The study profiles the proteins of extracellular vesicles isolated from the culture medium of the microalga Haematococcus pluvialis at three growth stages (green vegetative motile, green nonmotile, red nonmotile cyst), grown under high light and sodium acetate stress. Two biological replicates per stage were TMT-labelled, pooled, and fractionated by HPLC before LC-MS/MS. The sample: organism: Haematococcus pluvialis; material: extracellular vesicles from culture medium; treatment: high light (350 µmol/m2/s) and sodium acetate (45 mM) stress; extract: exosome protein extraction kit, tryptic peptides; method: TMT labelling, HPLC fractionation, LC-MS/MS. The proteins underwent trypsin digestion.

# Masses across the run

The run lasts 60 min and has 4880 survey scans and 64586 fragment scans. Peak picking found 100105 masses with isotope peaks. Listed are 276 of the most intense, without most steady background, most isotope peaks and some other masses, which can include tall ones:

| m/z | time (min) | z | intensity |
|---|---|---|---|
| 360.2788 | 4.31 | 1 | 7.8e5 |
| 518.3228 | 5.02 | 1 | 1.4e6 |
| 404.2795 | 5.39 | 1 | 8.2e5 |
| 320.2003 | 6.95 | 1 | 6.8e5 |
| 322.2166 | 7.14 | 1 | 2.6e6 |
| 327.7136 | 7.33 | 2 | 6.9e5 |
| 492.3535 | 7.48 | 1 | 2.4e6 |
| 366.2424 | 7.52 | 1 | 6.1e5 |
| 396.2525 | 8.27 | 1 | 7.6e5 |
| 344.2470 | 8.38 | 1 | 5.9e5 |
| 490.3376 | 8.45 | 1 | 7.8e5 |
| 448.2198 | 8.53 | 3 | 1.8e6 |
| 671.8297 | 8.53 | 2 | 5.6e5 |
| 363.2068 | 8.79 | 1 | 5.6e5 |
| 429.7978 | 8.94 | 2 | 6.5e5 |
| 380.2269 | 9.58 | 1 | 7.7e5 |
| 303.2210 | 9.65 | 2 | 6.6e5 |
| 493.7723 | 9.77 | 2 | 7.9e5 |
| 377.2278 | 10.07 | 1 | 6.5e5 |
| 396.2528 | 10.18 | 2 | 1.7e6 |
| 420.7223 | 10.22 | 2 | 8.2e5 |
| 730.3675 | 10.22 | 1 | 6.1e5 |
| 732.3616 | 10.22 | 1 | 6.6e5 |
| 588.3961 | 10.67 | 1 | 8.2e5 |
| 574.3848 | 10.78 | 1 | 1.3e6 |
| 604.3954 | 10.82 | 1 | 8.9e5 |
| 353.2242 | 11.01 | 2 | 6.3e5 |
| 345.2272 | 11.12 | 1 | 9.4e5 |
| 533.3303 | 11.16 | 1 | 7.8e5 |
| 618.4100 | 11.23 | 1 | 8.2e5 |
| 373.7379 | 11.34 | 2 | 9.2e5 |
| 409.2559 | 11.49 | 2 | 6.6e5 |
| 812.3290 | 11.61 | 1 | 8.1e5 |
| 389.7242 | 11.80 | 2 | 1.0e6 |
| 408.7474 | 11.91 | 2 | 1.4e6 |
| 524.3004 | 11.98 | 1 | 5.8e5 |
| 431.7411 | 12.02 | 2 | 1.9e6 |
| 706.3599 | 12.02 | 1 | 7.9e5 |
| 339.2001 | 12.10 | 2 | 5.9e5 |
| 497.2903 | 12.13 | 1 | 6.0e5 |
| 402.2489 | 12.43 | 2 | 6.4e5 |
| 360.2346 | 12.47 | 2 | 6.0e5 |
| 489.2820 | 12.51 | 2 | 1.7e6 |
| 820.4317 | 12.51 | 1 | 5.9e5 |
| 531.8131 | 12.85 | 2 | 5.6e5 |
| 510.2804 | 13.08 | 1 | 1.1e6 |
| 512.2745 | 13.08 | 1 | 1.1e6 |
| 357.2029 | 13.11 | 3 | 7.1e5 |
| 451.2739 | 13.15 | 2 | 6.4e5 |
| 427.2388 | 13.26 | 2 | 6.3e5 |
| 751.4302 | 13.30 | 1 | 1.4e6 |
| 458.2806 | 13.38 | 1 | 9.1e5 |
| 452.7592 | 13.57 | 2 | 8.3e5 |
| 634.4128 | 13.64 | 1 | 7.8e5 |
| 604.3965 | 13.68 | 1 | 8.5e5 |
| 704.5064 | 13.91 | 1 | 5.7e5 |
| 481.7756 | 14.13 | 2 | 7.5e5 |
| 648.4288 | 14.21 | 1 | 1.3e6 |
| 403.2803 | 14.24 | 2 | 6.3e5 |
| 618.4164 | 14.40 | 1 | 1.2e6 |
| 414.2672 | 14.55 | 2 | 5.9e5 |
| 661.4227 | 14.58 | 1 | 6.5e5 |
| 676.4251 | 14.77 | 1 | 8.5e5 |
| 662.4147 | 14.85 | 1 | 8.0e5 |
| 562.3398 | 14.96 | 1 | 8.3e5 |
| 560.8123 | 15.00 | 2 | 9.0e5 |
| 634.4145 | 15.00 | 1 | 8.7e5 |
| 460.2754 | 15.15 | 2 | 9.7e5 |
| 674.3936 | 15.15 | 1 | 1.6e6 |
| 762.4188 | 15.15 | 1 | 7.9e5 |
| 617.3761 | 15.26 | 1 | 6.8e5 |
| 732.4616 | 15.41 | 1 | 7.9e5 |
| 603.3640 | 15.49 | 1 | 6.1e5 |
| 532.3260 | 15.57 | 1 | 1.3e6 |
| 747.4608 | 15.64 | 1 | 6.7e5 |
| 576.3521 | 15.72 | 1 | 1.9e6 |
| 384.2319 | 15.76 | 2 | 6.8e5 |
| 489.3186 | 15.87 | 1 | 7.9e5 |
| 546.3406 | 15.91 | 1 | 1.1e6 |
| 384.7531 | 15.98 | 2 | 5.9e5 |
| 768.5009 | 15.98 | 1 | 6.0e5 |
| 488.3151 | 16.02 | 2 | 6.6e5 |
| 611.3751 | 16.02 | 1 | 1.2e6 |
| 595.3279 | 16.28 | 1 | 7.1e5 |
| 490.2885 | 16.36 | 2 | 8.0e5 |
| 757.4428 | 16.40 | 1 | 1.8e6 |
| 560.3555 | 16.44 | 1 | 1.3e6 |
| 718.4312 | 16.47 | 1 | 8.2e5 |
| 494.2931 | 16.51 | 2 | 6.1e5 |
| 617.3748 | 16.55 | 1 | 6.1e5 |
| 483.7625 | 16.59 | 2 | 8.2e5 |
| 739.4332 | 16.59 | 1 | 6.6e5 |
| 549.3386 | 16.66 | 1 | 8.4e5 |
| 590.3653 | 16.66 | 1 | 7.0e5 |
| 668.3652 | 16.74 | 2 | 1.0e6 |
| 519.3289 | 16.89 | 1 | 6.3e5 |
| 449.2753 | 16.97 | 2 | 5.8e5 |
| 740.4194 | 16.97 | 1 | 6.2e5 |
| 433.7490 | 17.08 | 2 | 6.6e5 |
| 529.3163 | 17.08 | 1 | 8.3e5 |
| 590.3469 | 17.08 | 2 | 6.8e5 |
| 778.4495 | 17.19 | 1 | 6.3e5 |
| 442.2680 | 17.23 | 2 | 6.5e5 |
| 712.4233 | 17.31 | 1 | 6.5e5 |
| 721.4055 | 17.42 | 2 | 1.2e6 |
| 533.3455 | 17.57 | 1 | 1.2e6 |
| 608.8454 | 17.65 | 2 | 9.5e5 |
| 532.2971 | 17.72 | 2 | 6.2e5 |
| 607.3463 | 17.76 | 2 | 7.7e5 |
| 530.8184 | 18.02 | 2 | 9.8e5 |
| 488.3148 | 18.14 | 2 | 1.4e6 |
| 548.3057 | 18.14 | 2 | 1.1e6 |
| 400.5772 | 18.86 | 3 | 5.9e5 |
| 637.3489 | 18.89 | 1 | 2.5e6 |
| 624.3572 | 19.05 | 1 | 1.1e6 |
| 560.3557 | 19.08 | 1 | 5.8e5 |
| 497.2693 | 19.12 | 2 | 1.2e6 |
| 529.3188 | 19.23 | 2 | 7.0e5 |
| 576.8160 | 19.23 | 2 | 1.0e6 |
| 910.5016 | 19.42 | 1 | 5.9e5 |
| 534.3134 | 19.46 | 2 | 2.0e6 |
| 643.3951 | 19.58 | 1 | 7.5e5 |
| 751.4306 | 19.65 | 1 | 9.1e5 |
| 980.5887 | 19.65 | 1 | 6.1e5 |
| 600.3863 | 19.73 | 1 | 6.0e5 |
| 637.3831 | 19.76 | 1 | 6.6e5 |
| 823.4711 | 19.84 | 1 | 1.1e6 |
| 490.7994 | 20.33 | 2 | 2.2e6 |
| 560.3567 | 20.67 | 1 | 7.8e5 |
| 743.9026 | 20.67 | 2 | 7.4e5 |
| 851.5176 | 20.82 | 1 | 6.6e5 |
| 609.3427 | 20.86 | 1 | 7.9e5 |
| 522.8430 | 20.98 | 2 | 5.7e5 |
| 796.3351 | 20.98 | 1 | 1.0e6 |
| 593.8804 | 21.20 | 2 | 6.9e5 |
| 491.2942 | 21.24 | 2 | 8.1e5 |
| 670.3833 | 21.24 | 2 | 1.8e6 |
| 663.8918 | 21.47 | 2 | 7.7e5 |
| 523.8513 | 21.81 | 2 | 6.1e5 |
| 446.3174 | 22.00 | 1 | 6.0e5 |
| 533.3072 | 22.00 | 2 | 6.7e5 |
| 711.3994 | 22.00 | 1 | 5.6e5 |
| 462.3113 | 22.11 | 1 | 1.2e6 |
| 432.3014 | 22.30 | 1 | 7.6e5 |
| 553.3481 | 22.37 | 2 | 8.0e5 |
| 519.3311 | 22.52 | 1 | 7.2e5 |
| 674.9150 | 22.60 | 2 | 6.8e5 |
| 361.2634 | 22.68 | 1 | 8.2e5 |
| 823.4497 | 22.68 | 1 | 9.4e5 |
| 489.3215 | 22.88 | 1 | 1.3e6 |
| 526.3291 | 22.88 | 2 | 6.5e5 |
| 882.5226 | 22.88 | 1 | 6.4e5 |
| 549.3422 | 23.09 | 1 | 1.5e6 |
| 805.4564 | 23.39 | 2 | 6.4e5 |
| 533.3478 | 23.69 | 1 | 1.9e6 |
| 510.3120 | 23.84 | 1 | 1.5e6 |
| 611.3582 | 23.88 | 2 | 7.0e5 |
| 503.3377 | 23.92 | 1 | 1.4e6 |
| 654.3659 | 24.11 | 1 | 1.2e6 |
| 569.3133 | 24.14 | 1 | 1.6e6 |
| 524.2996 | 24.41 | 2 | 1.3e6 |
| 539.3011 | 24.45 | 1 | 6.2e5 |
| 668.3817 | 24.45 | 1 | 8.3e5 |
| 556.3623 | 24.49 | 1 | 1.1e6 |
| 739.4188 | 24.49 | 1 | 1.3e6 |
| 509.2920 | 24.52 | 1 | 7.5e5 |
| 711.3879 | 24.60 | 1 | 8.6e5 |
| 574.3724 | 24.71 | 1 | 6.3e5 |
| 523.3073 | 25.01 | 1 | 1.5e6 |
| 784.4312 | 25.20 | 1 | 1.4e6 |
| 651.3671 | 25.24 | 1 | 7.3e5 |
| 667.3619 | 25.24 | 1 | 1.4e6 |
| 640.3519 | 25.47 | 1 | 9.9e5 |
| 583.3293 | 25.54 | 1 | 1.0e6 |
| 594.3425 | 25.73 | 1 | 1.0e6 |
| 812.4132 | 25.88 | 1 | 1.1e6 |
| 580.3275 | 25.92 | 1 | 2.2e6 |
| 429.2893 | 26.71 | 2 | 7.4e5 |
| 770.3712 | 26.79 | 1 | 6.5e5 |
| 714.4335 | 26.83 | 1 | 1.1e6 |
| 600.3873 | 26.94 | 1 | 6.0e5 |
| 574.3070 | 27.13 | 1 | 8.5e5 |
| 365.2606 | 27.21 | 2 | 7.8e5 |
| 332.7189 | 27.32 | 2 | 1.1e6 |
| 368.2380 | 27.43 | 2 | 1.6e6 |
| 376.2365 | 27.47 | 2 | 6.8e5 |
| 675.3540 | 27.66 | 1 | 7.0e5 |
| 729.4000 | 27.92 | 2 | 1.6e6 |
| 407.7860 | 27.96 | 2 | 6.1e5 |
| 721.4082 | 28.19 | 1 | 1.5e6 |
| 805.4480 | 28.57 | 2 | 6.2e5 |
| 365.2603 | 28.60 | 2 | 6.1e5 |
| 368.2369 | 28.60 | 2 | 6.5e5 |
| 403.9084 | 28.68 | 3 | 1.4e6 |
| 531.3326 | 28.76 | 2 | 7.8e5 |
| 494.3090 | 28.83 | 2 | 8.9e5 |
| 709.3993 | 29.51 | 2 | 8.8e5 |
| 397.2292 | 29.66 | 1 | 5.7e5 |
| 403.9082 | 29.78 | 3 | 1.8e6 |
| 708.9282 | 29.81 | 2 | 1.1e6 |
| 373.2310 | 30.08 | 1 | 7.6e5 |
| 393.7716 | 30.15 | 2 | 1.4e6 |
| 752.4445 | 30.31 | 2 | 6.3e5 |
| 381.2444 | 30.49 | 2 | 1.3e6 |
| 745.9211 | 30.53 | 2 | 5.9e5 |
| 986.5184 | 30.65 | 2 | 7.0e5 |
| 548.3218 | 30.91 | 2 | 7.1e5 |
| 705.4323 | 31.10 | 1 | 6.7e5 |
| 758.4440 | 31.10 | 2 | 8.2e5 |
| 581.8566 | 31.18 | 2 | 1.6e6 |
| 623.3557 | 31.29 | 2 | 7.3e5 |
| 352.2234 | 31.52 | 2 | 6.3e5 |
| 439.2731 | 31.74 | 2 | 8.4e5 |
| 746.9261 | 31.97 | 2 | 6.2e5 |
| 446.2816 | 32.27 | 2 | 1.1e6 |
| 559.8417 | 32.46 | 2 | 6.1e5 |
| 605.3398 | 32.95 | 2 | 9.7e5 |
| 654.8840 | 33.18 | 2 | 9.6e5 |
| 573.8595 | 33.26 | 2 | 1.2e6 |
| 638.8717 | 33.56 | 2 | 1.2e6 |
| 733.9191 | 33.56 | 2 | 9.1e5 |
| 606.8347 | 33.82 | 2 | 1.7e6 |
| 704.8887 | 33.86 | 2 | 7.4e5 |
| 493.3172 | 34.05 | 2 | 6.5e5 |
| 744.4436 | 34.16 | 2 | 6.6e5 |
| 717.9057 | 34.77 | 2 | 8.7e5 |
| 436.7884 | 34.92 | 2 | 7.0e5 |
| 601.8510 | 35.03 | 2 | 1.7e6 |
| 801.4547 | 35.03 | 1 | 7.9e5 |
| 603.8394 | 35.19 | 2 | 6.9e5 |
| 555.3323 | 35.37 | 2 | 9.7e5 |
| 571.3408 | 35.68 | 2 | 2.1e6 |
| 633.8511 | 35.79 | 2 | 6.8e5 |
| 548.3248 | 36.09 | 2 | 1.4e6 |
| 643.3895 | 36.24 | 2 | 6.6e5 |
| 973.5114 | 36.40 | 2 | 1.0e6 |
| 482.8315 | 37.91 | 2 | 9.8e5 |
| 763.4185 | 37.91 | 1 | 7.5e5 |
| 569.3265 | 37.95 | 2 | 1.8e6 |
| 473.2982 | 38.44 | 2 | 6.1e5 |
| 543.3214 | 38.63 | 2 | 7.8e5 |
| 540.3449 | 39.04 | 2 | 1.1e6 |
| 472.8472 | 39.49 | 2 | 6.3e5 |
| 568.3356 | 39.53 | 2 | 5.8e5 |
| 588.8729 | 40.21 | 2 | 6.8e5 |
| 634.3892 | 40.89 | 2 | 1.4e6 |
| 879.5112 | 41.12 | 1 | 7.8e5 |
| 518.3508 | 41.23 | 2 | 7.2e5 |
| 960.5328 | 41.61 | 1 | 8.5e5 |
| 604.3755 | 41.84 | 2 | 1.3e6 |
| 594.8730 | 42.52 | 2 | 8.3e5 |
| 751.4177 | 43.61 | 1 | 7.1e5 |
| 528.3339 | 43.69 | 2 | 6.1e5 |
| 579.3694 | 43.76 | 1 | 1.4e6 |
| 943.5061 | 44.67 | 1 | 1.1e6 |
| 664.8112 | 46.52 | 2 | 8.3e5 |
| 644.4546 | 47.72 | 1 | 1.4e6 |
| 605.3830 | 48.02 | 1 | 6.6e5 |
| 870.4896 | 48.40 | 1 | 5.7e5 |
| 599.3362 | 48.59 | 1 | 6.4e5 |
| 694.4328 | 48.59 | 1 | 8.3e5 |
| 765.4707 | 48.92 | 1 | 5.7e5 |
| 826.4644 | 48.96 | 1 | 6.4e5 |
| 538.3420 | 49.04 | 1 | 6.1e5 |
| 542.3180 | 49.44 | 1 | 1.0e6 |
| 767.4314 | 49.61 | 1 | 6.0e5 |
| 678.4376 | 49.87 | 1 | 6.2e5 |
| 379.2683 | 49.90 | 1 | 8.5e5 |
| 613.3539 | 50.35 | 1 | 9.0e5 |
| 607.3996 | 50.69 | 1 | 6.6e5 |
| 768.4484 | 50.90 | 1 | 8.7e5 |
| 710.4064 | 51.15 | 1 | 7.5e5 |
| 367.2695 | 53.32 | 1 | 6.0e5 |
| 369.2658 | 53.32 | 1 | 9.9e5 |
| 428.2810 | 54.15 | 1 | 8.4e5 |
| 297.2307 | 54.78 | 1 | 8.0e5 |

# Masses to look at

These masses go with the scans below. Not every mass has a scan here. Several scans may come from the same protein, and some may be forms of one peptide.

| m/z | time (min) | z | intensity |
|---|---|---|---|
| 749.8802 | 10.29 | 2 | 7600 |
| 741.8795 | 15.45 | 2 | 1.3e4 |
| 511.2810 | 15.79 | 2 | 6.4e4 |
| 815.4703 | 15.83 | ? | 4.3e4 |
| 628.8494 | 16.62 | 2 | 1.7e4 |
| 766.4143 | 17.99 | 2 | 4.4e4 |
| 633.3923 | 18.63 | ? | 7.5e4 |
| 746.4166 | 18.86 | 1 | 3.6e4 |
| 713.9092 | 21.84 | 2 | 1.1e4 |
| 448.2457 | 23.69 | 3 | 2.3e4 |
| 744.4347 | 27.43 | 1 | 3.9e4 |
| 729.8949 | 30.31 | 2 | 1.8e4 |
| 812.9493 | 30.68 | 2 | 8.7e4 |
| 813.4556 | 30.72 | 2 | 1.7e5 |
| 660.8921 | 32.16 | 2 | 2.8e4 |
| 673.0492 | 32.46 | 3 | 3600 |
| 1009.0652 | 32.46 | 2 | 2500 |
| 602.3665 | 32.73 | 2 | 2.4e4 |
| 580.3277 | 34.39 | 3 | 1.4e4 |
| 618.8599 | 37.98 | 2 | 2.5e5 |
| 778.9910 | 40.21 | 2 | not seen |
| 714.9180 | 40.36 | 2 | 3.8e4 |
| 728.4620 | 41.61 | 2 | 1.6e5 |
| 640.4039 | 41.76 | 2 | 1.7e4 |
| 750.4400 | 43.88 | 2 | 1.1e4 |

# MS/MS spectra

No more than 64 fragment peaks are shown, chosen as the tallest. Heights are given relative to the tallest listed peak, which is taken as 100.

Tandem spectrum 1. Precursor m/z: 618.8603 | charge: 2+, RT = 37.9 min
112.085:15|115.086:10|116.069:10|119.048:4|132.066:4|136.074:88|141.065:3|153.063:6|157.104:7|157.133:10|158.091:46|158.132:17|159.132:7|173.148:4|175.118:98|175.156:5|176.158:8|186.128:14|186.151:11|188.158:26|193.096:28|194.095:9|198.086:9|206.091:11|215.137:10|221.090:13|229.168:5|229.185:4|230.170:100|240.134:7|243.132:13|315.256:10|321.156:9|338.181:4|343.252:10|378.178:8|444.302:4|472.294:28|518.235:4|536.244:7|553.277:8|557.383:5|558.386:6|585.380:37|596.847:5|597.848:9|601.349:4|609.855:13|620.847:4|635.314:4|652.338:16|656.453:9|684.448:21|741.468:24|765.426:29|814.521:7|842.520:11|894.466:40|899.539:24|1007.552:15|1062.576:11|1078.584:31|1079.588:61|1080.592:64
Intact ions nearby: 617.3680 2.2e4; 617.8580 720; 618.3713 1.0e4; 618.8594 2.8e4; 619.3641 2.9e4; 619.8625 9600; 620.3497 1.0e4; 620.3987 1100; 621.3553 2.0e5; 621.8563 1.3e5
Best hit: [TMT6plex]-LELVGTGYR
Match confidence: confident
Other candidates: n/a
From: Large ribosomal subunit protein uL6c (HaLaN_16394, A0A699ZLM9, Haematococcus lacustris)
Peak labels: {"imm R-NH3": 112.085, "imm Y": 136.074, "y1-NH3": 158.091, "y1": 175.118, "int. GY-CO": 193.096, "int. EL-CO": 215.137, "int. GY": 221.090, "intact tag": 230.170, "int. EL": 243.132, "a1": 315.256, "y2-NH3": 321.156, "y2": 338.181, "b1": 343.252, "y3-NH3": 378.178, "a2": 444.302, "b2": 472.294, "y5-NH3": 536.244, "y5": 553.277, "a3": 557.383, "b3": 585.380, "precursor-H2O²⁺": 609.855, "y6-NH3": 635.314, "y6": 652.338, "a4": 656.453, "b4": 684.448, "b5": 741.468, "y7": 765.426, "a6": 814.521, "b6": 842.520, "y8": 894.466, "b7": 899.539}

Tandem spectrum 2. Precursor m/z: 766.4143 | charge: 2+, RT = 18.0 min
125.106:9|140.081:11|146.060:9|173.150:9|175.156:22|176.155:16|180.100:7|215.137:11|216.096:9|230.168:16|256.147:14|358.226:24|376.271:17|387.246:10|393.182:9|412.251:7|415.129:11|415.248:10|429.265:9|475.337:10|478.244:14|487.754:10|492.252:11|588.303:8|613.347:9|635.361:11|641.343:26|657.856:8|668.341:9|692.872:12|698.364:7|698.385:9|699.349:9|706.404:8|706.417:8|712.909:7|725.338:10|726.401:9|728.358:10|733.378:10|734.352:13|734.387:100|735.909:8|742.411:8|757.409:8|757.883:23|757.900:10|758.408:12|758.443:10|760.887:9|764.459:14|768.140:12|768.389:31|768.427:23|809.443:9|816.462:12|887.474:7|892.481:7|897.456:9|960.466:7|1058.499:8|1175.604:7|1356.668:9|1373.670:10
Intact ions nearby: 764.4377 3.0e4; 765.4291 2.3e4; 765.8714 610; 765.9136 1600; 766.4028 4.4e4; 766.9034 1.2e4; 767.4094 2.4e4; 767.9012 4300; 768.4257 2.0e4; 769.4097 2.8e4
Best hit: [TMT6plex]-QGPEGQAC[Carbamidomethyl]VK[TMT6plex]
Match confidence: confident
Other candidates: n/a
From: Uncharacterized protein (HaLaN_23950, A0A6A0A1X6, Haematococcus lacustris)
Peak labels: {"intact tag": 230.168, "b1": 358.226, "y1": 376.271, "b2": 415.248, "y2": 475.337, "a4": 613.347, "b4": 641.343, "b5": 698.364, "y4": 706.417, "precursor-H2O²⁺": 757.409, "precursor-NH3²⁺": 757.900, "precursor-NH3²⁺ isotope": 758.408, "b7": 897.456}

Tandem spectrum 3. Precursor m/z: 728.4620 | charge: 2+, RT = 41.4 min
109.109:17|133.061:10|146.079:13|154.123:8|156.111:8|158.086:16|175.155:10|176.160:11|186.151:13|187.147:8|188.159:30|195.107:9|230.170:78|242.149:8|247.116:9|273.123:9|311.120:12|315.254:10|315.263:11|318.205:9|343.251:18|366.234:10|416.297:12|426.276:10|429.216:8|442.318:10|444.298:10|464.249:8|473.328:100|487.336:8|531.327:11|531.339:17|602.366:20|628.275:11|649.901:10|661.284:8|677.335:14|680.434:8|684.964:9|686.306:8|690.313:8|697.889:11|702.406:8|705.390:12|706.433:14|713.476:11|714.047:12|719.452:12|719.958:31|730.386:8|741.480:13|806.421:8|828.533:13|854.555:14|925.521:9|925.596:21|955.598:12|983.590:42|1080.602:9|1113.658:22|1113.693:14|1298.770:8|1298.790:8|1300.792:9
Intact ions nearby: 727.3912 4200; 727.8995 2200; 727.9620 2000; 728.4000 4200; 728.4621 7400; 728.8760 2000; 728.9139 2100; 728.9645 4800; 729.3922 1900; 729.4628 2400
Best hit: [TMT6plex]-ITSPLLEPK[TMT6plex]
Match confidence: confident
Other candidates: n/a
From: Proteasome subunit alpha type (HaLaN_07815, A0A699YXB9, Haematococcus lacustris)
Peak labels: {"intact tag": 230.170, "a1": 315.263, "b1": 343.251, "a2": 416.297, "b2": 444.298, "y2": 473.328, "b3": 531.339, "y3": 602.366, "precursor-H2O²⁺": 719.452, "precursor-NH3²⁺": 719.958, "b5": 741.480, "y5": 828.533, "b6": 854.555, "y6": 925.596, "a7": 955.598, "b7": 983.590, "y8": 1113.658}

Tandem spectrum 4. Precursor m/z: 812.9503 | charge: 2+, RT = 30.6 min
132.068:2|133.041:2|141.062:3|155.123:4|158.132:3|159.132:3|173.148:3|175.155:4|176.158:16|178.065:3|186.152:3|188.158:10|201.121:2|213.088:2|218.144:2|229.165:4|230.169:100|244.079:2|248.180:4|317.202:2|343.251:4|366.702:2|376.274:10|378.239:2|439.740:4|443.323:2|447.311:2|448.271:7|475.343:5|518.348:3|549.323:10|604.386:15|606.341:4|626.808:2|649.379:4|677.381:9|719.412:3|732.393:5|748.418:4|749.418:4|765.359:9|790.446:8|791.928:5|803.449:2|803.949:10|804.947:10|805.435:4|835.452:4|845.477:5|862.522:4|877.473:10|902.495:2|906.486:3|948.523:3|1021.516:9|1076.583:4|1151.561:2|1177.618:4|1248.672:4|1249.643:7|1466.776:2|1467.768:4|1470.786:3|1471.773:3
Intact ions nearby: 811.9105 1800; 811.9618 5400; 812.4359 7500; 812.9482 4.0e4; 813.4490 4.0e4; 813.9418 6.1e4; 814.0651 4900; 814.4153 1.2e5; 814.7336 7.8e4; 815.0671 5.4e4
Best hit: [TMT6plex]-FATGAASADEVK[TMT6plex]
Match confidence: confident
Other candidates: n/a
From: Heat shock protein STI (HaLaN_13656, A0A699Z6F8, Haematococcus lacustris)
Peak labels: {"intact tag": 230.169, "y1": 376.274, "b2": 448.271, "y2": 475.343, "b3": 549.323, "y3": 604.386, "b4": 606.341, "b5": 677.381, "y4": 719.412, "b6": 748.418, "y5": 790.446, "precursor-H2O²⁺": 803.949, "b7": 835.452, "y6": 877.473, "b8": 906.486, "y7": 948.523, "b9": 1021.516, "y9": 1076.583, "y10": 1177.618, "y11": 1248.672, "b11": 1249.643}

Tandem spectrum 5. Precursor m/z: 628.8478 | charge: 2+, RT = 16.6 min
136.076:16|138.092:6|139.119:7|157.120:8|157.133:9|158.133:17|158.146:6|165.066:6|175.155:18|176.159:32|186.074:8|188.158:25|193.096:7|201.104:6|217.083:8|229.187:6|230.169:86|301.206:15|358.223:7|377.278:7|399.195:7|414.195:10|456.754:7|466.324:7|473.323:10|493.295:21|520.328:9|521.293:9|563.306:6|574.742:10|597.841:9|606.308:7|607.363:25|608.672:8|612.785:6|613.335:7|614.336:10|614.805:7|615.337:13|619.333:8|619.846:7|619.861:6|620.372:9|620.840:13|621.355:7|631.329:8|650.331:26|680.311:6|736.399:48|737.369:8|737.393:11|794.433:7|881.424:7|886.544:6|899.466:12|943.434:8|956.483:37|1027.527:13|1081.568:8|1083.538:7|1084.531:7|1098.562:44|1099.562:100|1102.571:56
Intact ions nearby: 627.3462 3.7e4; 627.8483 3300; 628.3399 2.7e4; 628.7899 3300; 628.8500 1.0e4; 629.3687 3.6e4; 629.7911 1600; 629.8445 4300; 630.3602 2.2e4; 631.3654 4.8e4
Best hit: [TMT6plex]-AGYESSGK[TMT6plex]
Match confidence: confident
Other candidates: n/a
From: ATP-binding cassette sub-family B member 9 (HaLaN_06169, A0A699YSR7, Haematococcus lacustris)
Peak labels: {"imm Y": 136.076, "intact tag": 230.169, "b1": 301.206, "b2": 358.223, "a3": 493.295, "y3": 520.328, "b3": 521.293, "y4": 607.363, "precursor-H2O²⁺": 619.846, "b4": 650.331, "y5": 736.399, "b5": 737.369, "b7": 881.424, "y6": 899.466, "y7": 956.483}

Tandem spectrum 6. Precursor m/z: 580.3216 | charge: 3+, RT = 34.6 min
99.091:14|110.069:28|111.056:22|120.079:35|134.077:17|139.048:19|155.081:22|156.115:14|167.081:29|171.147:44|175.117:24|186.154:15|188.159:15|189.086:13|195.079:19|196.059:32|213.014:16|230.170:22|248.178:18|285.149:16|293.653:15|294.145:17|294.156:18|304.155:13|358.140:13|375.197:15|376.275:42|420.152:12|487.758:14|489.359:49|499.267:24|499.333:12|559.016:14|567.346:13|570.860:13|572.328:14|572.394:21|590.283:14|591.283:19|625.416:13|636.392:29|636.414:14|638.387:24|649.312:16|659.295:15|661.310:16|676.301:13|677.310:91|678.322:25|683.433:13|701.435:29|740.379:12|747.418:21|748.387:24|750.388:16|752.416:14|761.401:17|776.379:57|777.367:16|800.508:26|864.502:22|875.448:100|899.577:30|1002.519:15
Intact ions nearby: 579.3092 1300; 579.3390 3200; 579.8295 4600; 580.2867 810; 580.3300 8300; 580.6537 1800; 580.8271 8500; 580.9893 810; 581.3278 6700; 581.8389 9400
Best hit: [TMT6plex]-EAC[Carbamidomethyl]SVVVEM[Oxidation]IK[TMT6plex]
Match confidence: confident
Other candidates: n/a
From: RuvB-like helicase (HaLaN_28037, A0A6A0A9H0, Haematococcus lacustris)
Peak labels: {"intact tag": 230.170, "y1": 376.275, "y2": 489.359, "y3-CH4SO": 572.394, "b3": 590.283, "y3": 636.392, "a4": 649.312, "b4-H2O": 659.295, "b4": 677.310, "y4-CH4SO": 701.435, "y4-H2O": 747.418, "a5": 748.387, "b5": 776.379, "y5-CH4SO": 800.508, "y5": 864.502, "b6": 875.448, "y6-CH4SO": 899.577}

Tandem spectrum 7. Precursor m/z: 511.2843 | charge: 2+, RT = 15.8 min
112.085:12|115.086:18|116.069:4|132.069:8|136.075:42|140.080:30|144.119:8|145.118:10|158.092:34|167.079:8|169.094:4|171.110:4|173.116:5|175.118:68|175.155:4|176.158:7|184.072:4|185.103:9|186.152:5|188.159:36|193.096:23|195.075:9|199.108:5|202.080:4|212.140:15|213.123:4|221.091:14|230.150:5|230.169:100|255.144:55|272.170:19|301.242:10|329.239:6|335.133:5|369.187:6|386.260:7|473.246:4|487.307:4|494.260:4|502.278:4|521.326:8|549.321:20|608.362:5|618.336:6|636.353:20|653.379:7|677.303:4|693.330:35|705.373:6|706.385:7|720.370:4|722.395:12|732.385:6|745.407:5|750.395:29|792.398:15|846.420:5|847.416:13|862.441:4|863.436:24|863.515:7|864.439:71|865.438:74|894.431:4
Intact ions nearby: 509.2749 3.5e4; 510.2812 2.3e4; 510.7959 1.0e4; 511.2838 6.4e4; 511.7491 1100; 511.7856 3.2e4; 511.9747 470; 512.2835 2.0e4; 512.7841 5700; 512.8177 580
Best hit: [TMT6plex]-VGYSNPR
Match confidence: confident
Other candidates: n/a
From: Large ribosomal subunit protein uL6c (HaLaN_16394, A0A699ZLM9, Haematococcus lacustris)
Peak labels: {"imm R-NH3": 112.085, "imm Y": 136.075, "y1-NH3": 158.092, "y1": 175.118, "intact tag": 230.169, "y2-NH3": 255.144, "y2": 272.170, "a1": 301.242, "b1": 329.239, "y3-NH3": 369.187, "b2": 386.260, "y4": 473.246, "precursor-H2O²⁺": 502.278, "a3": 521.326, "b3": 549.321, "a4": 608.362, "b4-H2O": 618.336, "b4": 636.353, "y6": 693.330, "b5-H2O": 732.385, "b5": 750.395}

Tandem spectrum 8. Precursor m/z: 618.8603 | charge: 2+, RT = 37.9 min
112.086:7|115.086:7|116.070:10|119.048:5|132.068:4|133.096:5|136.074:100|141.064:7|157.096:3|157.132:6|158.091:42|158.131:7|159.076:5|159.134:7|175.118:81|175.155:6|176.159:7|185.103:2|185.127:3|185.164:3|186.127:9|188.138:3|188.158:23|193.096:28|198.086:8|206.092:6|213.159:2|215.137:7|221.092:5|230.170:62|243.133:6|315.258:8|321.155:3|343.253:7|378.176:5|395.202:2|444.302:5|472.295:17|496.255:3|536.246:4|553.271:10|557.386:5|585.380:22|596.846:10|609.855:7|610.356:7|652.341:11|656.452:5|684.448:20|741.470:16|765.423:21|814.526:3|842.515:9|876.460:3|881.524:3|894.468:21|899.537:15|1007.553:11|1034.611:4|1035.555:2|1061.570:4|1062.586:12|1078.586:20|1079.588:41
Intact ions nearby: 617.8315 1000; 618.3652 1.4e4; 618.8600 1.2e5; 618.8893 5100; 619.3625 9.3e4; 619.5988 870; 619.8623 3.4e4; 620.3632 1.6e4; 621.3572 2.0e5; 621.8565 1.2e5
The same precursor as scan 1 and at about the same time. Recurring here: scan 1's b5, b6, b7, y1, y5, y6, y7 and y8.
Best hit: [TMT6plex]-LELVGTGYR
Match confidence: confident
Other candidates: n/a
From: Large ribosomal subunit protein uL6c (HaLaN_16394, A0A699ZLM9, Haematococcus lacustris)
Peak labels: {"imm R-NH3": 112.086, "imm Y": 136.074, "int. GT-H2O": 141.064, "int. VG": 157.096, "y1-NH3": 158.091, "int. GT": 159.076, "y1": 175.118, "int. LV-CO": 185.164, "int. GY-CO": 193.096, "int. LV": 213.159, "int. EL-CO": 215.137, "int. GY": 221.092, "intact tag": 230.170, "int. EL": 243.133, "a1": 315.258, "y2-NH3": 321.155, "b1": 343.253, "y3-NH3": 378.176, "y3": 395.202, "a2": 444.302, "b2": 472.295, "y4": 496.255, "y5-NH3": 536.246, "y5": 553.271, "a3": 557.386, "b3": 585.380, "precursor-H2O²⁺": 609.855, "precursor-H2O²⁺ isotope": 610.356, "y6": 652.341, "a4": 656.452, "b4": 684.448, "b5": 741.470, "y7": 765.423, "a6": 814.526, "b6": 842.515, "y8-H2O": 876.460, "b7-H2O": 881.524, "y8": 894.468, "b7": 899.537}

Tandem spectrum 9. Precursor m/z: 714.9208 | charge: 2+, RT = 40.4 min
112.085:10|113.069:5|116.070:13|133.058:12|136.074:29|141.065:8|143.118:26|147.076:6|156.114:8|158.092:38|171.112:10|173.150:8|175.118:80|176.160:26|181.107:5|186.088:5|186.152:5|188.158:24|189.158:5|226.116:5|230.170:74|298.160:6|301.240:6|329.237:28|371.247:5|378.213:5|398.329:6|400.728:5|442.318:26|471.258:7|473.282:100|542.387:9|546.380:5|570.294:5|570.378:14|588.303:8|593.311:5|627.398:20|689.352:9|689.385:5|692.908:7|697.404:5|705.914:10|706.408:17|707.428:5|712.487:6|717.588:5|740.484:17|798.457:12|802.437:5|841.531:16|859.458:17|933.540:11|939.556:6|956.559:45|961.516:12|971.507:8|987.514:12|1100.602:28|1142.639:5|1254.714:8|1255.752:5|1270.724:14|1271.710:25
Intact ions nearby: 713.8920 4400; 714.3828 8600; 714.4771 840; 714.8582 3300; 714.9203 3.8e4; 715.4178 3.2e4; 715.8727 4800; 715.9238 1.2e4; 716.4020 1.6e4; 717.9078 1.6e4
Best hit: [TMT6plex]-VLQGLTDQGLR
Match confidence: confident
Other candidates: n/a
From: Uncharacterized protein (HaLaN_01586, A0A699Y9Y8, Haematococcus lacustris)
Peak labels: {"imm R-NH3": 112.085, "int. GL-CO": 143.118, "y1-NH3": 158.092, "int. GL": 171.112, "y1": 175.118, "int. QG": 186.088, "intact tag": 230.170, "a1": 301.240, "b1": 329.237, "b2": 442.318, "y4": 473.282, "a3": 542.387, "y5-H2O": 570.294, "b3": 570.378, "y5": 588.303, "b4": 627.398, "y6": 689.352, "precursor-H2O²⁺": 705.914, "precursor-NH3²⁺": 706.408, "a5": 712.487, "b5": 740.484, "y7": 802.437, "b6": 841.531, "y8": 859.458, "b7": 956.559, "y9": 987.514, "y10": 1100.602, "b10": 1254.714}

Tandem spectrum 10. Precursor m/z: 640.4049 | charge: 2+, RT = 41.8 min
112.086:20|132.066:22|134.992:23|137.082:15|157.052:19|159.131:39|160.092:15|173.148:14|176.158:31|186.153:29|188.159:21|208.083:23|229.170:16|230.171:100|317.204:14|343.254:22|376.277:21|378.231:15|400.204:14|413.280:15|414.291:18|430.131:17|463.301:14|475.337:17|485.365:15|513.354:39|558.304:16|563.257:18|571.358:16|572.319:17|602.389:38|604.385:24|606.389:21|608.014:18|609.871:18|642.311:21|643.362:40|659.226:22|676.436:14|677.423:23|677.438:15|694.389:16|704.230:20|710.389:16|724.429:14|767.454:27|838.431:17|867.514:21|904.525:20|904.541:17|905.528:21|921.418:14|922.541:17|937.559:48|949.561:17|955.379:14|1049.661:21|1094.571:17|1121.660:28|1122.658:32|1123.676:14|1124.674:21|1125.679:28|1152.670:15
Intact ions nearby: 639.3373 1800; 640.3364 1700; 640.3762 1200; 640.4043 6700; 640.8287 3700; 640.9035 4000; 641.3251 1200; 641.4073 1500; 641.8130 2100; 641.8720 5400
Best hit: [TMT6plex]-LAVYDLK[TMT6plex]
Match confidence: fairly confident
Other candidates: n/a
From: Aha1_N domain-containing protein (HaLaN_17148, A0A699ZVW0, Haematococcus lacustris)
Peak labels: {"intact tag": 230.171, "b1": 343.254, "y1": 376.277, "b2": 414.291, "a3": 485.365, "b3": 513.354, "y3": 604.385, "b4": 676.436, "y4": 767.454, "b6": 904.541, "y6": 937.559}

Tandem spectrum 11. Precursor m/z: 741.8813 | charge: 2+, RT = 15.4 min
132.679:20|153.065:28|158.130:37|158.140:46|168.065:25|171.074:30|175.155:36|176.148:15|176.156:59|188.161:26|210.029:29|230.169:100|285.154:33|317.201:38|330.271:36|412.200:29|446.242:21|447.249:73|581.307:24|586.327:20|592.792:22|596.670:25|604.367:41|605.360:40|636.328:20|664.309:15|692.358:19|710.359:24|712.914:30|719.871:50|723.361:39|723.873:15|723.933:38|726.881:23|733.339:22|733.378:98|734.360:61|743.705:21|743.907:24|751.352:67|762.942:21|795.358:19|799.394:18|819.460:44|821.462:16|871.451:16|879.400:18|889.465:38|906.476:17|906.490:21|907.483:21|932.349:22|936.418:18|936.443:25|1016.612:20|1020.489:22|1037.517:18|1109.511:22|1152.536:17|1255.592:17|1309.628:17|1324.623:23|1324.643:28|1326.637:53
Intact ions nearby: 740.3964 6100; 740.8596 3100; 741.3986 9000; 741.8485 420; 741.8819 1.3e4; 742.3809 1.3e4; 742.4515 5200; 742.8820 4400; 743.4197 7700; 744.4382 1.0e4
Best hit: [TMT6plex]-TDMSSQGGNK[TMT6plex]
Match confidence: confident
Other candidates: n/a
From: Uncharacterized protein (HaLaN_27169, A0A6A0A807, Haematococcus lacustris)
Peak labels: {"intact tag": 230.169, "b2": 446.242, "y4": 604.367, "b4": 664.309, "b5-H2O": 733.339, "precursor-NH3²⁺": 733.378, "b5": 751.352, "y6": 819.460, "b6": 879.400, "y7-NH3": 889.465, "y7": 906.490, "b7": 936.418, "y8-NH3": 1020.489, "y8": 1037.517, "y9": 1152.536}

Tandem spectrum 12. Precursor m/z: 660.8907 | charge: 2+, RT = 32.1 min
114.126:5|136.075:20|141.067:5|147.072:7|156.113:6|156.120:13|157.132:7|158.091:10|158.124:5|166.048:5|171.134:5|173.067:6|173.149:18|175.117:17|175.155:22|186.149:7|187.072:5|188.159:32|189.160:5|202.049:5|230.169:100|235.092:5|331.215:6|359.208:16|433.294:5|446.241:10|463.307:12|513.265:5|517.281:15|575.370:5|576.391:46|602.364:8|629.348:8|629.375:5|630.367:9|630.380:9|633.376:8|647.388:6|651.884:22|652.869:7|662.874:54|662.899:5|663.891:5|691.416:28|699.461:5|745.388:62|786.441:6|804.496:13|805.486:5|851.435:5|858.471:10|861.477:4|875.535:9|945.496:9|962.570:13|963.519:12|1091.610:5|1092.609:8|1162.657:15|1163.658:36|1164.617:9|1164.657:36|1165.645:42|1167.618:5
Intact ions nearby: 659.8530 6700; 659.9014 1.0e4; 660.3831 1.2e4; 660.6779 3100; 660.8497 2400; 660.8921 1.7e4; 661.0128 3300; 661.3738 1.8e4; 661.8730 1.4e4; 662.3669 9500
Best hit: [TMT6plex]-ESALDLSK[TMT6plex]
Match confidence: confident
Other candidates: n/a
From: Sm domain-containing protein (HaLaN_28527, A0A6A0AAK4, Haematococcus lacustris)
Peak labels: {"intact tag": 230.169, "a1": 331.215, "b1": 359.208, "b2": 446.241, "y2": 463.307, "b3": 517.281, "y3": 576.391, "a4": 602.364, "b4": 630.367, "precursor-H2O²⁺": 651.884, "y4": 691.416, "b5": 745.388, "y5": 804.496, "b6": 858.471, "y6": 875.535, "b7": 945.496, "y7": 962.570}

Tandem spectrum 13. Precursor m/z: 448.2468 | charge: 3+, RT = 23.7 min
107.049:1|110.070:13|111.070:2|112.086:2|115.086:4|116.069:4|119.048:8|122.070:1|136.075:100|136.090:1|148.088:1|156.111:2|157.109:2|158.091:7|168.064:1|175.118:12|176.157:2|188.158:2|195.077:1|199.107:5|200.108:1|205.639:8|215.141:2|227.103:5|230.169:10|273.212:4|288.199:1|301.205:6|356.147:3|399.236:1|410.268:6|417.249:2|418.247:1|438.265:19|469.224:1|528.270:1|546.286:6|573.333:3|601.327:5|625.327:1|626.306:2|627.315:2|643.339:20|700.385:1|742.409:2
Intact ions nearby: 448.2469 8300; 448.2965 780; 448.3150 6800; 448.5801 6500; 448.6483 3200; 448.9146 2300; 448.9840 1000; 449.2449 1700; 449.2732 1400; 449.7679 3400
Best hit: [TMT6plex]-AHYVPEELR
Match confidence: confident
Other candidates: n/a
From: Molybdate-anion transporter (HaLaN_15297, A0A699Z8I1, Haematococcus lacustris)
Peak labels: {"imm H": 110.070, "imm R-NH3": 112.086, "imm Y": 136.075, "y2-NH3²⁺": 136.090, "y1-H2O": 157.109, "y1-NH3": 158.091, "y1": 175.118, "int. PE-CO": 199.107, "int. PE-CO isotope": 200.108, "int. PE": 227.103, "intact tag": 230.169, "a1": 273.212, "y2": 288.199, "b1": 301.205, "b5²⁺": 399.236, "a2": 410.268, "y3": 417.249, "b2": 438.265, "int. PEEL": 469.224, "b7²⁺": 528.270, "y4": 546.286, "a3": 573.333, "b3": 601.327, "y5-H2O": 625.327, "y5-NH3": 626.306, "y5": 643.339, "b4": 700.385, "y6": 742.409}

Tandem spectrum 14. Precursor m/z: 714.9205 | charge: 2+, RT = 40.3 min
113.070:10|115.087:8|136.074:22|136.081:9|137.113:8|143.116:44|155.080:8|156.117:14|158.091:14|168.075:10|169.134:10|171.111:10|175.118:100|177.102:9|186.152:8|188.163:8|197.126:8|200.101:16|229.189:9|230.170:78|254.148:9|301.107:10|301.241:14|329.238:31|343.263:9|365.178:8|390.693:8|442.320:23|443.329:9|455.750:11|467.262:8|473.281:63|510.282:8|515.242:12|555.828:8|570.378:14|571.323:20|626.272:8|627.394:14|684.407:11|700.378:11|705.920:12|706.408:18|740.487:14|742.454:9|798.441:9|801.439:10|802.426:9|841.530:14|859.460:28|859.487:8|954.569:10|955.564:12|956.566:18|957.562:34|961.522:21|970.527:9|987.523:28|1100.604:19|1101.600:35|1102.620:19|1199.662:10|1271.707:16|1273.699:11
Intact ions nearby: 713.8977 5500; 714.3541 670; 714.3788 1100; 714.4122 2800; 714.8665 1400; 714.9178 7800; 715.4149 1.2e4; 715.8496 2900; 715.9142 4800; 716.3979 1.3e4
Same precursor as scan 9 and at about the same time. Shared peaks include that scan's b5, b6, b7, y1, y4, y8, y9 and y10.
Best hit: [TMT6plex]-VLQGLTDQGLR
Match confidence: confident
Other candidates: n/a
From: Uncharacterized protein (HaLaN_01586, A0A699Y9Y8, Haematococcus lacustris)
Peak labels: {"y1-NH3": 158.091, "y1": 175.118, "intact tag": 230.170, "a1": 301.241, "b1": 329.238, "b2": 442.320, "y4": 473.281, "b3": 570.378, "b4": 627.394, "precursor-H2O²⁺": 705.920, "precursor-NH3²⁺": 706.408, "b5": 740.487, "b6": 841.530, "y8": 859.460, "b7": 956.566, "y9": 987.523, "y10": 1100.604}

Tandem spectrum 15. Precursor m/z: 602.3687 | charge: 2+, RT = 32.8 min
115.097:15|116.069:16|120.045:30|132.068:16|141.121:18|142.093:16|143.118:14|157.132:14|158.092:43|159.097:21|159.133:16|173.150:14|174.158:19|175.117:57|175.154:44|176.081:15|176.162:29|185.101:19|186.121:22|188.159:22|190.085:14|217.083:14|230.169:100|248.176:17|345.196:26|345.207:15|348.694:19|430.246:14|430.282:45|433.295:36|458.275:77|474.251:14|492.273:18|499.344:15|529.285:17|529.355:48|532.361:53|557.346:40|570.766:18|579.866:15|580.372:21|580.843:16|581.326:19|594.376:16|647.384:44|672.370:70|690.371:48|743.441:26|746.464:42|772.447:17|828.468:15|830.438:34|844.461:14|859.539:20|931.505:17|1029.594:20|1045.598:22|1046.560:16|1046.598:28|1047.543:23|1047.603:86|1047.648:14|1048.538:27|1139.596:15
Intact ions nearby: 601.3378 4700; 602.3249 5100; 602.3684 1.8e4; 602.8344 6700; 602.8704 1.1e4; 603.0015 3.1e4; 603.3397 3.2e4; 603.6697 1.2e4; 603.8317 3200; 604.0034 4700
Best hit: [TMT6plex]-DLVDVGK[TMT6plex]
Match confidence: fairly confident
Other candidates: n/a
From: Sfi1 spindle body domain-containing protein (HaLaN_01566, A0A699YG65, Haematococcus lacustris)
Peak labels: {"intact tag": 230.169, "b1": 345.196, "y6²⁺": 430.282, "y2": 433.295, "b2": 458.275, "a3": 529.355, "y3": 532.361, "b3": 557.346, "y4": 647.384, "b4": 672.370, "y5": 746.464, "b6": 828.468, "y6": 859.539}

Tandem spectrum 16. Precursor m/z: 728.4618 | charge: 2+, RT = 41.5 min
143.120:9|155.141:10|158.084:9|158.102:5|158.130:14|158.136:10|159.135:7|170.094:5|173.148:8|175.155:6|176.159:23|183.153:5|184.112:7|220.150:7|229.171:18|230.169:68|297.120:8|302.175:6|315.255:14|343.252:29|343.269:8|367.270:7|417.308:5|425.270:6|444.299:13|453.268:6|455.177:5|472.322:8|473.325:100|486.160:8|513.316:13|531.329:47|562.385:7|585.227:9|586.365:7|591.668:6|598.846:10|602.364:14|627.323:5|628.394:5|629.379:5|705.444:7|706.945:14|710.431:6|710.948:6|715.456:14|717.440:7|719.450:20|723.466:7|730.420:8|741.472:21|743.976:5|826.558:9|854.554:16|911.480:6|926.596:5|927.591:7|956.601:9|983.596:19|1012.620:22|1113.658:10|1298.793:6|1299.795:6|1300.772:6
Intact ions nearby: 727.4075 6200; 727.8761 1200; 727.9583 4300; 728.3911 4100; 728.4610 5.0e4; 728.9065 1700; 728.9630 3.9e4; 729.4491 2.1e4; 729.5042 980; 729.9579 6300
Same precursor as scan 3 and at about the same time. The peaks in common include that scan's b2, b3, b5, b6, b7, y2, y3 and y8.
Best hit: [TMT6plex]-ITSPLLEPK[TMT6plex]
Match confidence: confident
Other candidates: n/a
From: Proteasome subunit alpha type (HaLaN_07815, A0A699YXB9, Haematococcus lacustris)
Peak labels: {"intact tag": 230.169, "a1": 315.255, "b1": 343.252, "b2": 444.299, "int. PLLE": 453.268, "y2": 473.325, "b3-H2O": 513.316, "b3": 531.329, "y3": 602.364, "b4": 628.394, "y4": 715.456, "precursor-H2O²⁺": 719.450, "b5-H2O": 723.466, "b5": 741.472, "a6": 826.558, "b6": 854.554, "b7": 983.596, "y7": 1012.620, "y8": 1113.658}

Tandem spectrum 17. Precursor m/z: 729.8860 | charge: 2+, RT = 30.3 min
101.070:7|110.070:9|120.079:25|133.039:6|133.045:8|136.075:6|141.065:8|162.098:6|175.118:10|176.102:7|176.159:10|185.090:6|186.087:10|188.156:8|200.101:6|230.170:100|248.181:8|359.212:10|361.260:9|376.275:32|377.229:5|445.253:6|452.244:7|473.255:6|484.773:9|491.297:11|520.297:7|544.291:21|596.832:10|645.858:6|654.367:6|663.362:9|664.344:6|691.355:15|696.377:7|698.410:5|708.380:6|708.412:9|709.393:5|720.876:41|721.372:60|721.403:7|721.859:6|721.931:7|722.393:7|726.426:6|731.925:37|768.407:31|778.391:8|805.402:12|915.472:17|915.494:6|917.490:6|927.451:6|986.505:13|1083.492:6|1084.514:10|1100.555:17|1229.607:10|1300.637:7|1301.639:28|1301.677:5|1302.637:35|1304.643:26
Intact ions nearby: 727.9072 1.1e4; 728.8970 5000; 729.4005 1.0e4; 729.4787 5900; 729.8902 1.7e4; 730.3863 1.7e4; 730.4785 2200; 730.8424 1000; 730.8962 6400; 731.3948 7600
Best hit: [TMT6plex]-ENAFNYDK[TMT6plex]
Match confidence: confident
Other candidates: n/a
From: Chloroplast CYP97B (J9R4T0, Haematococcus lacustris)
Peak labels: {"imm F": 120.079, "imm Y": 136.075, "intact tag": 230.170, "b1": 359.212, "y1": 376.275, "b2": 473.255, "y2": 491.297, "b3": 544.291, "y3": 654.367, "a4": 663.362, "b4": 691.355, "precursor-H2O²⁺": 720.876, "precursor-NH3²⁺": 721.372, "y4": 768.407, "b5": 805.402, "y5": 915.472, "y6": 986.505, "b7": 1083.492, "y7": 1100.555}

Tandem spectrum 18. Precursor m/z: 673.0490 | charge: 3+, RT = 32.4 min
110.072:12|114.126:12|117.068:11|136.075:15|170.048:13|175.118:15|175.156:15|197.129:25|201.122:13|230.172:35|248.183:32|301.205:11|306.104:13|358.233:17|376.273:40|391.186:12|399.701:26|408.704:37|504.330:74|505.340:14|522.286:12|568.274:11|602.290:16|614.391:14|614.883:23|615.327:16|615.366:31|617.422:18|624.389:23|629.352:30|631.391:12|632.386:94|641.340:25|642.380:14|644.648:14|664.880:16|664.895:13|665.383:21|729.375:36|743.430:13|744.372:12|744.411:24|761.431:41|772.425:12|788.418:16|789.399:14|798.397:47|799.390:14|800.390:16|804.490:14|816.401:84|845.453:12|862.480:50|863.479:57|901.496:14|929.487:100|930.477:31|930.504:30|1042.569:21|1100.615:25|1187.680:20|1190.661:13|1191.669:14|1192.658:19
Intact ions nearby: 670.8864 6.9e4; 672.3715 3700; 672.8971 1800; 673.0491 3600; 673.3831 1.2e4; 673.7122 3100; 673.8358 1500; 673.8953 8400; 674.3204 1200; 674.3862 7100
Best hit: [TMT6plex]-QEQGGSILLTEQQK[TMT6plex]
Match confidence: confident
Other candidates: n/a
From: EF-hand domain-containing protein (HaLaN_06864, A0A699YM76, Haematococcus lacustris)
Peak labels: {"int. SI": 201.122, "y1": 376.273, "y2": 504.330, "b3": 615.327, "y3-NH3": 615.366, "y3": 632.386, "y10-NH3²⁺": 664.880, "y10-NH3²⁺ isotope": 665.383, "b5": 729.375, "y4-H2O": 743.430, "y4-NH3": 744.411, "y4": 761.431, "b6-H2O": 798.397, "b6": 816.401, "y5-NH3": 845.453, "y5": 862.480, "a7": 901.496, "b7": 929.487, "b8": 1042.569}

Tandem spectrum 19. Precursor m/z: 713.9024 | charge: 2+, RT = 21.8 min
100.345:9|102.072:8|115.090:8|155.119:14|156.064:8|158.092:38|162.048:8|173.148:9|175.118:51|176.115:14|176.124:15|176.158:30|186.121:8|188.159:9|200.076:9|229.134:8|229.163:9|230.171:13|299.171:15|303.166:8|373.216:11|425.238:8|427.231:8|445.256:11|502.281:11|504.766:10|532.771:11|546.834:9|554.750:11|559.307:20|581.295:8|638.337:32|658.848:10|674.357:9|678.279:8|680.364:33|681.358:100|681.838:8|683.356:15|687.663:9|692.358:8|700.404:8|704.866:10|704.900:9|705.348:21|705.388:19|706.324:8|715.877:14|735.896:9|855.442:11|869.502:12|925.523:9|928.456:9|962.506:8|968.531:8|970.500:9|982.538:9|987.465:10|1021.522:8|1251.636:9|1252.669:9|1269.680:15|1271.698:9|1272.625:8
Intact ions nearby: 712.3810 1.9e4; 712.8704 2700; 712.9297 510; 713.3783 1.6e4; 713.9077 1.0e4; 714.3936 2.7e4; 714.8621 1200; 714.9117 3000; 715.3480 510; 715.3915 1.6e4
Best hit: [TMT6plex]-TNGGPAQLGQVR
Match confidence: leaning
Other candidates: n/a
From: DUF4097 domain-containing protein (HaLaN_06903, A0A699YN22, Haematococcus lacustris), if the peptide is right
Peak labels: {"y1-NH3": 158.092, "y1": 175.118, "intact tag": 230.171, "int. QLG": 299.171, "int. QLGQ": 427.231, "b2": 445.256, "b3": 502.281, "b4": 559.307, "b5-H2O": 638.337, "y6": 700.404, "precursor-H2O²⁺": 704.900, "precursor-NH3²⁺": 705.388, "b7": 855.442, "y9": 925.523, "b8": 968.531, "y10": 982.538, "b11": 1252.669}

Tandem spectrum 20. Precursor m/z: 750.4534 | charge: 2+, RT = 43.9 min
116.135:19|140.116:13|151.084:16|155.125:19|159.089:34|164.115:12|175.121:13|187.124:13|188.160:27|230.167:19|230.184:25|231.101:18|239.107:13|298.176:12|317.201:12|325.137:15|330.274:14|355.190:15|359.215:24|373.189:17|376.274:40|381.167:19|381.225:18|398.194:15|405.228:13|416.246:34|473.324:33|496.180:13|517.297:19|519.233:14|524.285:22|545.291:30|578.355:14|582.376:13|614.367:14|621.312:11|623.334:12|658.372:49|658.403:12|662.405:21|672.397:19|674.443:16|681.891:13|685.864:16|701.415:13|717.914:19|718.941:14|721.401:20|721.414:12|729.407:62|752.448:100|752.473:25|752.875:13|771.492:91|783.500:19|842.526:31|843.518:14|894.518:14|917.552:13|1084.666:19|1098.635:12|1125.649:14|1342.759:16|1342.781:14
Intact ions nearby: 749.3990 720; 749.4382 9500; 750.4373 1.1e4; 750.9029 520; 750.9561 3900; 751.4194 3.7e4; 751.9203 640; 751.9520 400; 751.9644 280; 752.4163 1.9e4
Best hit: [TMT6plex]-WELAPQGIK[TMT6plex]
Match confidence: leaning
Other candidates: n/a
From: Uncharacterized protein (HaLaN_05023, A0A699YTU3, Haematococcus lacustris), if the peptide is right
Peak labels: {"imm W": 159.089, "intact tag": 230.167, "y1": 376.274, "b1": 416.246, "a2": 517.297, "b2": 545.291, "b3": 658.372, "y4": 674.443, "a4": 701.415, "b4": 729.407, "y5": 771.492, "y6": 842.526, "y8": 1084.666}

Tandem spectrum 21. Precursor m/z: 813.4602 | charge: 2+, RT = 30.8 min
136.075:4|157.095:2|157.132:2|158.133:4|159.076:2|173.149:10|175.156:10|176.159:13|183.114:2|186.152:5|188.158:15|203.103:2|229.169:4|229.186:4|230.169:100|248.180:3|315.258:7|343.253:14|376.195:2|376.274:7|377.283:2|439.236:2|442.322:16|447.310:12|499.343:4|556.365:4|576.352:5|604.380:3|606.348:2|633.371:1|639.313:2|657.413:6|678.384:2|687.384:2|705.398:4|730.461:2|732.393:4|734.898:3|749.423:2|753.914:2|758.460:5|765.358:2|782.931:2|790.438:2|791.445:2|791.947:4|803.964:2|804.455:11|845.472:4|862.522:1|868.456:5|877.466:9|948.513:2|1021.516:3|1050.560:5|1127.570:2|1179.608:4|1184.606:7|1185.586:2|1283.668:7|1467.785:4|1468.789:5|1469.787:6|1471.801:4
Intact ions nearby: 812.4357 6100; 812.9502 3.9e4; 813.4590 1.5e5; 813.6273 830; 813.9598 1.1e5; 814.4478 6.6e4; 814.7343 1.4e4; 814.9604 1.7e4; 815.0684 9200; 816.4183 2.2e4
Best hit: [TMT6plex]-FATGAASADEVK[TMT6plex] via the M+1 peak
Match confidence: tentative
Other candidates: n/a
From: Heat shock protein STI (HaLaN_13656, A0A699Z6F8, Haematococcus lacustris), if the peptide is right
Peak labels: {"intact tag": 230.169, "y1": 376.274, "y6²⁺": 439.236, "y3": 604.380, "b4": 606.348, "y5": 790.438, "y5 isotope": 791.445, "y6": 877.466, "y7": 948.513, "b9": 1021.516}

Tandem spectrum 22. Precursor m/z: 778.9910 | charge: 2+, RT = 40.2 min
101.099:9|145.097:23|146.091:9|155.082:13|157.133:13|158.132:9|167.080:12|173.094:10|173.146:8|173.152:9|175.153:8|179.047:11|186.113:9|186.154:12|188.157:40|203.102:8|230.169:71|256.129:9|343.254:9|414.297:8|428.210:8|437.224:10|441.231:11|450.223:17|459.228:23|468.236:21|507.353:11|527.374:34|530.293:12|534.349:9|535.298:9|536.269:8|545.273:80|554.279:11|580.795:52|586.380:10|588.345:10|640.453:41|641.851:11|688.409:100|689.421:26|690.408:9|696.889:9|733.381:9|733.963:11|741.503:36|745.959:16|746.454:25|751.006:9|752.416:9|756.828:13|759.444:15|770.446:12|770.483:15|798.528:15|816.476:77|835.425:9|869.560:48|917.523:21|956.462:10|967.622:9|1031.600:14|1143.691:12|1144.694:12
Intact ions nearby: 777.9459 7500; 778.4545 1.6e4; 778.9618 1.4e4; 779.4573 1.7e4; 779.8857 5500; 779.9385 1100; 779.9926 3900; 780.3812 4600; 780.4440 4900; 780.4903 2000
Best hit: [TMT6plex]-ALLLTGAPGTGK[TMT6plex]
Match confidence: confident
Other candidates: n/a
From: RuvB-like helicase (HaLaN_28037, A0A6A0A9H0, Haematococcus lacustris)
Peak labels: {"intact tag": 230.169, "int. PGT": 256.129, "b2": 414.297, "b3": 527.374, "y3": 534.349, "b4": 640.453, "y5": 688.409, "b5": 741.503, "y6": 759.444, "precursor-NH3²⁺": 770.483, "b6": 798.528, "y7": 816.476, "b7": 869.560, "y8": 917.523, "y10": 1143.691, "y10 isotope": 1144.694}

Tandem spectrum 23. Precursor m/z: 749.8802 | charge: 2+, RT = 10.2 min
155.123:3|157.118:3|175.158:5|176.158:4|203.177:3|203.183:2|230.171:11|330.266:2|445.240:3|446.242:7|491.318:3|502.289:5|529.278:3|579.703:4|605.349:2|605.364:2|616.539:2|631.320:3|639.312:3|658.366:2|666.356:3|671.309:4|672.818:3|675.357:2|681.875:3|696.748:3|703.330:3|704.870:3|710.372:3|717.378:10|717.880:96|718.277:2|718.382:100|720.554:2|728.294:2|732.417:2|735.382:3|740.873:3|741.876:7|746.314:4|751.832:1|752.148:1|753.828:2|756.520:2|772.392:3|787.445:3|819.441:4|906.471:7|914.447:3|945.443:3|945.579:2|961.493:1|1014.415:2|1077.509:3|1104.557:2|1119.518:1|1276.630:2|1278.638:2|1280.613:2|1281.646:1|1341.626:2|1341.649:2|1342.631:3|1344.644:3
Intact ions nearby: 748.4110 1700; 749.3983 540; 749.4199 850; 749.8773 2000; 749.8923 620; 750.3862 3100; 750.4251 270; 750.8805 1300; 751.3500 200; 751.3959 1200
Relative to scan 11, this peptide measures about 16.00 Da heavier. Shared peaks include scan 11's b2, y6 and y7.
Best hit: [TMT6plex]-TDM[Oxidation]SSQGGNK[TMT6plex]
Match confidence: fairly confident
Other candidates: n/a
From: Uncharacterized protein (HaLaN_27169, A0A6A0A807, Haematococcus lacustris)
Peak labels: {"intact tag": 230.171, "y7-NH3²⁺": 445.240, "b2": 446.242, "precursor-CH4SO²⁺": 717.880, "precursor-CH4SO²⁺ isotope": 718.382, "y5": 732.417, "precursor-H2O²⁺": 740.873, "y6": 819.441, "y7": 906.471, "b8-CH4SO": 945.443}

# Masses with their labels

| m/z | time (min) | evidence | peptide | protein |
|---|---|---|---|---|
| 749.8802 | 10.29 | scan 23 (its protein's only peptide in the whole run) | [TMT6plex]-TDM[Oxidation]SSQGGNK[TMT6plex] | Uncharacterized protein (A0A6A0A807) (rests on one peptide) |
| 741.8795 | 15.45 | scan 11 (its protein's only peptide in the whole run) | [TMT6plex]-TDMSSQGGNK[TMT6plex] | Uncharacterized protein (A0A6A0A807) (rests on one peptide) |
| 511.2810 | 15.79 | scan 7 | [TMT6plex]-VGYSNPR | Large ribosomal subunit protein uL6c (A0A699ZLM9) |
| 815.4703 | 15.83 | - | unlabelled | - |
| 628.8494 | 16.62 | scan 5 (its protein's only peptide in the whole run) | [TMT6plex]-AGYESSGK[TMT6plex] | ATP-binding cassette sub-family B member 9 (A0A699YSR7) (rests on one peptide) |
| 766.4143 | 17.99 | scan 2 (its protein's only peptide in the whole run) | [TMT6plex]-QGPEGQAC[Carbamidomethyl]VK[TMT6plex] | Uncharacterized protein (A0A6A0A1X6) (rests on one peptide) |
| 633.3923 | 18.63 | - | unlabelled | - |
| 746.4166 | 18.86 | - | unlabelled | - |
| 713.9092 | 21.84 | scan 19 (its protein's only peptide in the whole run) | [TMT6plex]-TNGGPAQLGQVR (uncertain) | DUF4097 domain-containing protein (A0A699YN22), if the peptide is right (rests on one peptide) |
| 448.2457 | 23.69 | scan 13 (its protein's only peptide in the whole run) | [TMT6plex]-AHYVPEELR | Molybdate-anion transporter (A0A699Z8I1) (rests on one peptide) |
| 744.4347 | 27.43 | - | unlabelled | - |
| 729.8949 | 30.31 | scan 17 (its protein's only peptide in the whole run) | [TMT6plex]-ENAFNYDK[TMT6plex] | Chloroplast CYP97B (J9R4T0) (rests on one peptide) |
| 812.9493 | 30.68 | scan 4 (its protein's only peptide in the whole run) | [TMT6plex]-FATGAASADEVK[TMT6plex] | Heat shock protein STI (A0A699Z6F8) (rests on one peptide) |
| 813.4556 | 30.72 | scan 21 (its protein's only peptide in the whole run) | [TMT6plex]-FATGAASADEVK[TMT6plex] via the M+1 peak (only a guess) | Heat shock protein STI (A0A699Z6F8), if the peptide is right (rests on one peptide) |
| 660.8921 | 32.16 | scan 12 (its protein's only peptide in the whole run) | [TMT6plex]-ESALDLSK[TMT6plex] | Sm domain-containing protein (A0A6A0AAK4) (rests on one peptide) |
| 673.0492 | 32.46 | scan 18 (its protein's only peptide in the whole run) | [TMT6plex]-QEQGGSILLTEQQK[TMT6plex] | EF-hand domain-containing protein (A0A699YM76) (rests on one peptide) |
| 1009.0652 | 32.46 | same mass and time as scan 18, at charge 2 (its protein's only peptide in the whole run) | [TMT6plex]-QEQGGSILLTEQQK[TMT6plex] | EF-hand domain-containing protein (A0A699YM76) (rests on one peptide) |
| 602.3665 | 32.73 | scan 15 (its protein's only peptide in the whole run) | [TMT6plex]-DLVDVGK[TMT6plex] | Sfi1 spindle body domain-containing protein (A0A699YG65) (rests on one peptide) |
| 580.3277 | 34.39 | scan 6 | [TMT6plex]-EAC[Carbamidomethyl]SVVVEM[Oxidation]IK[TMT6plex] | RuvB-like helicase (A0A6A0A9H0) |
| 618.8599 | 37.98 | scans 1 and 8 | [TMT6plex]-LELVGTGYR | Large ribosomal subunit protein uL6c (A0A699ZLM9) |
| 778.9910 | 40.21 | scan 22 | [TMT6plex]-ALLLTGAPGTGK[TMT6plex] | RuvB-like helicase (A0A6A0A9H0) |
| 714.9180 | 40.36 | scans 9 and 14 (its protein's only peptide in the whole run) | [TMT6plex]-VLQGLTDQGLR | Uncharacterized protein (A0A699Y9Y8) (rests on one peptide) |
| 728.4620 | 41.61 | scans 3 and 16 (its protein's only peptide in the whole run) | [TMT6plex]-ITSPLLEPK[TMT6plex] | Proteasome subunit alpha type (A0A699YXB9) (rests on one peptide) |
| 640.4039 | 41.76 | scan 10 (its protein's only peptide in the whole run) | [TMT6plex]-LAVYDLK[TMT6plex] | Aha1_N domain-containing protein (A0A699ZVW0) (rests on one peptide) |
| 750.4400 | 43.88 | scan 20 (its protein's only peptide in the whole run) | [TMT6plex]-WELAPQGIK[TMT6plex] (uncertain) | Uncharacterized protein (A0A699YTU3), if the peptide is right (rests on one peptide) |

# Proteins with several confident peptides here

- Scans 1, 7 and 8: 2 peptides of Large ribosomal subunit protein uL6c (HaLaN_16394, A0A699ZLM9, Haematococcus lacustris). These scans cover residues 120-128 and 140-146 of its 214 residues.
- Scans 6 and 22: 2 peptides of RuvB-like helicase (HaLaN_28037, A0A6A0A9H0, Haematococcus lacustris). These scans cover residues 47-57 and 65-76 of its 360 residues.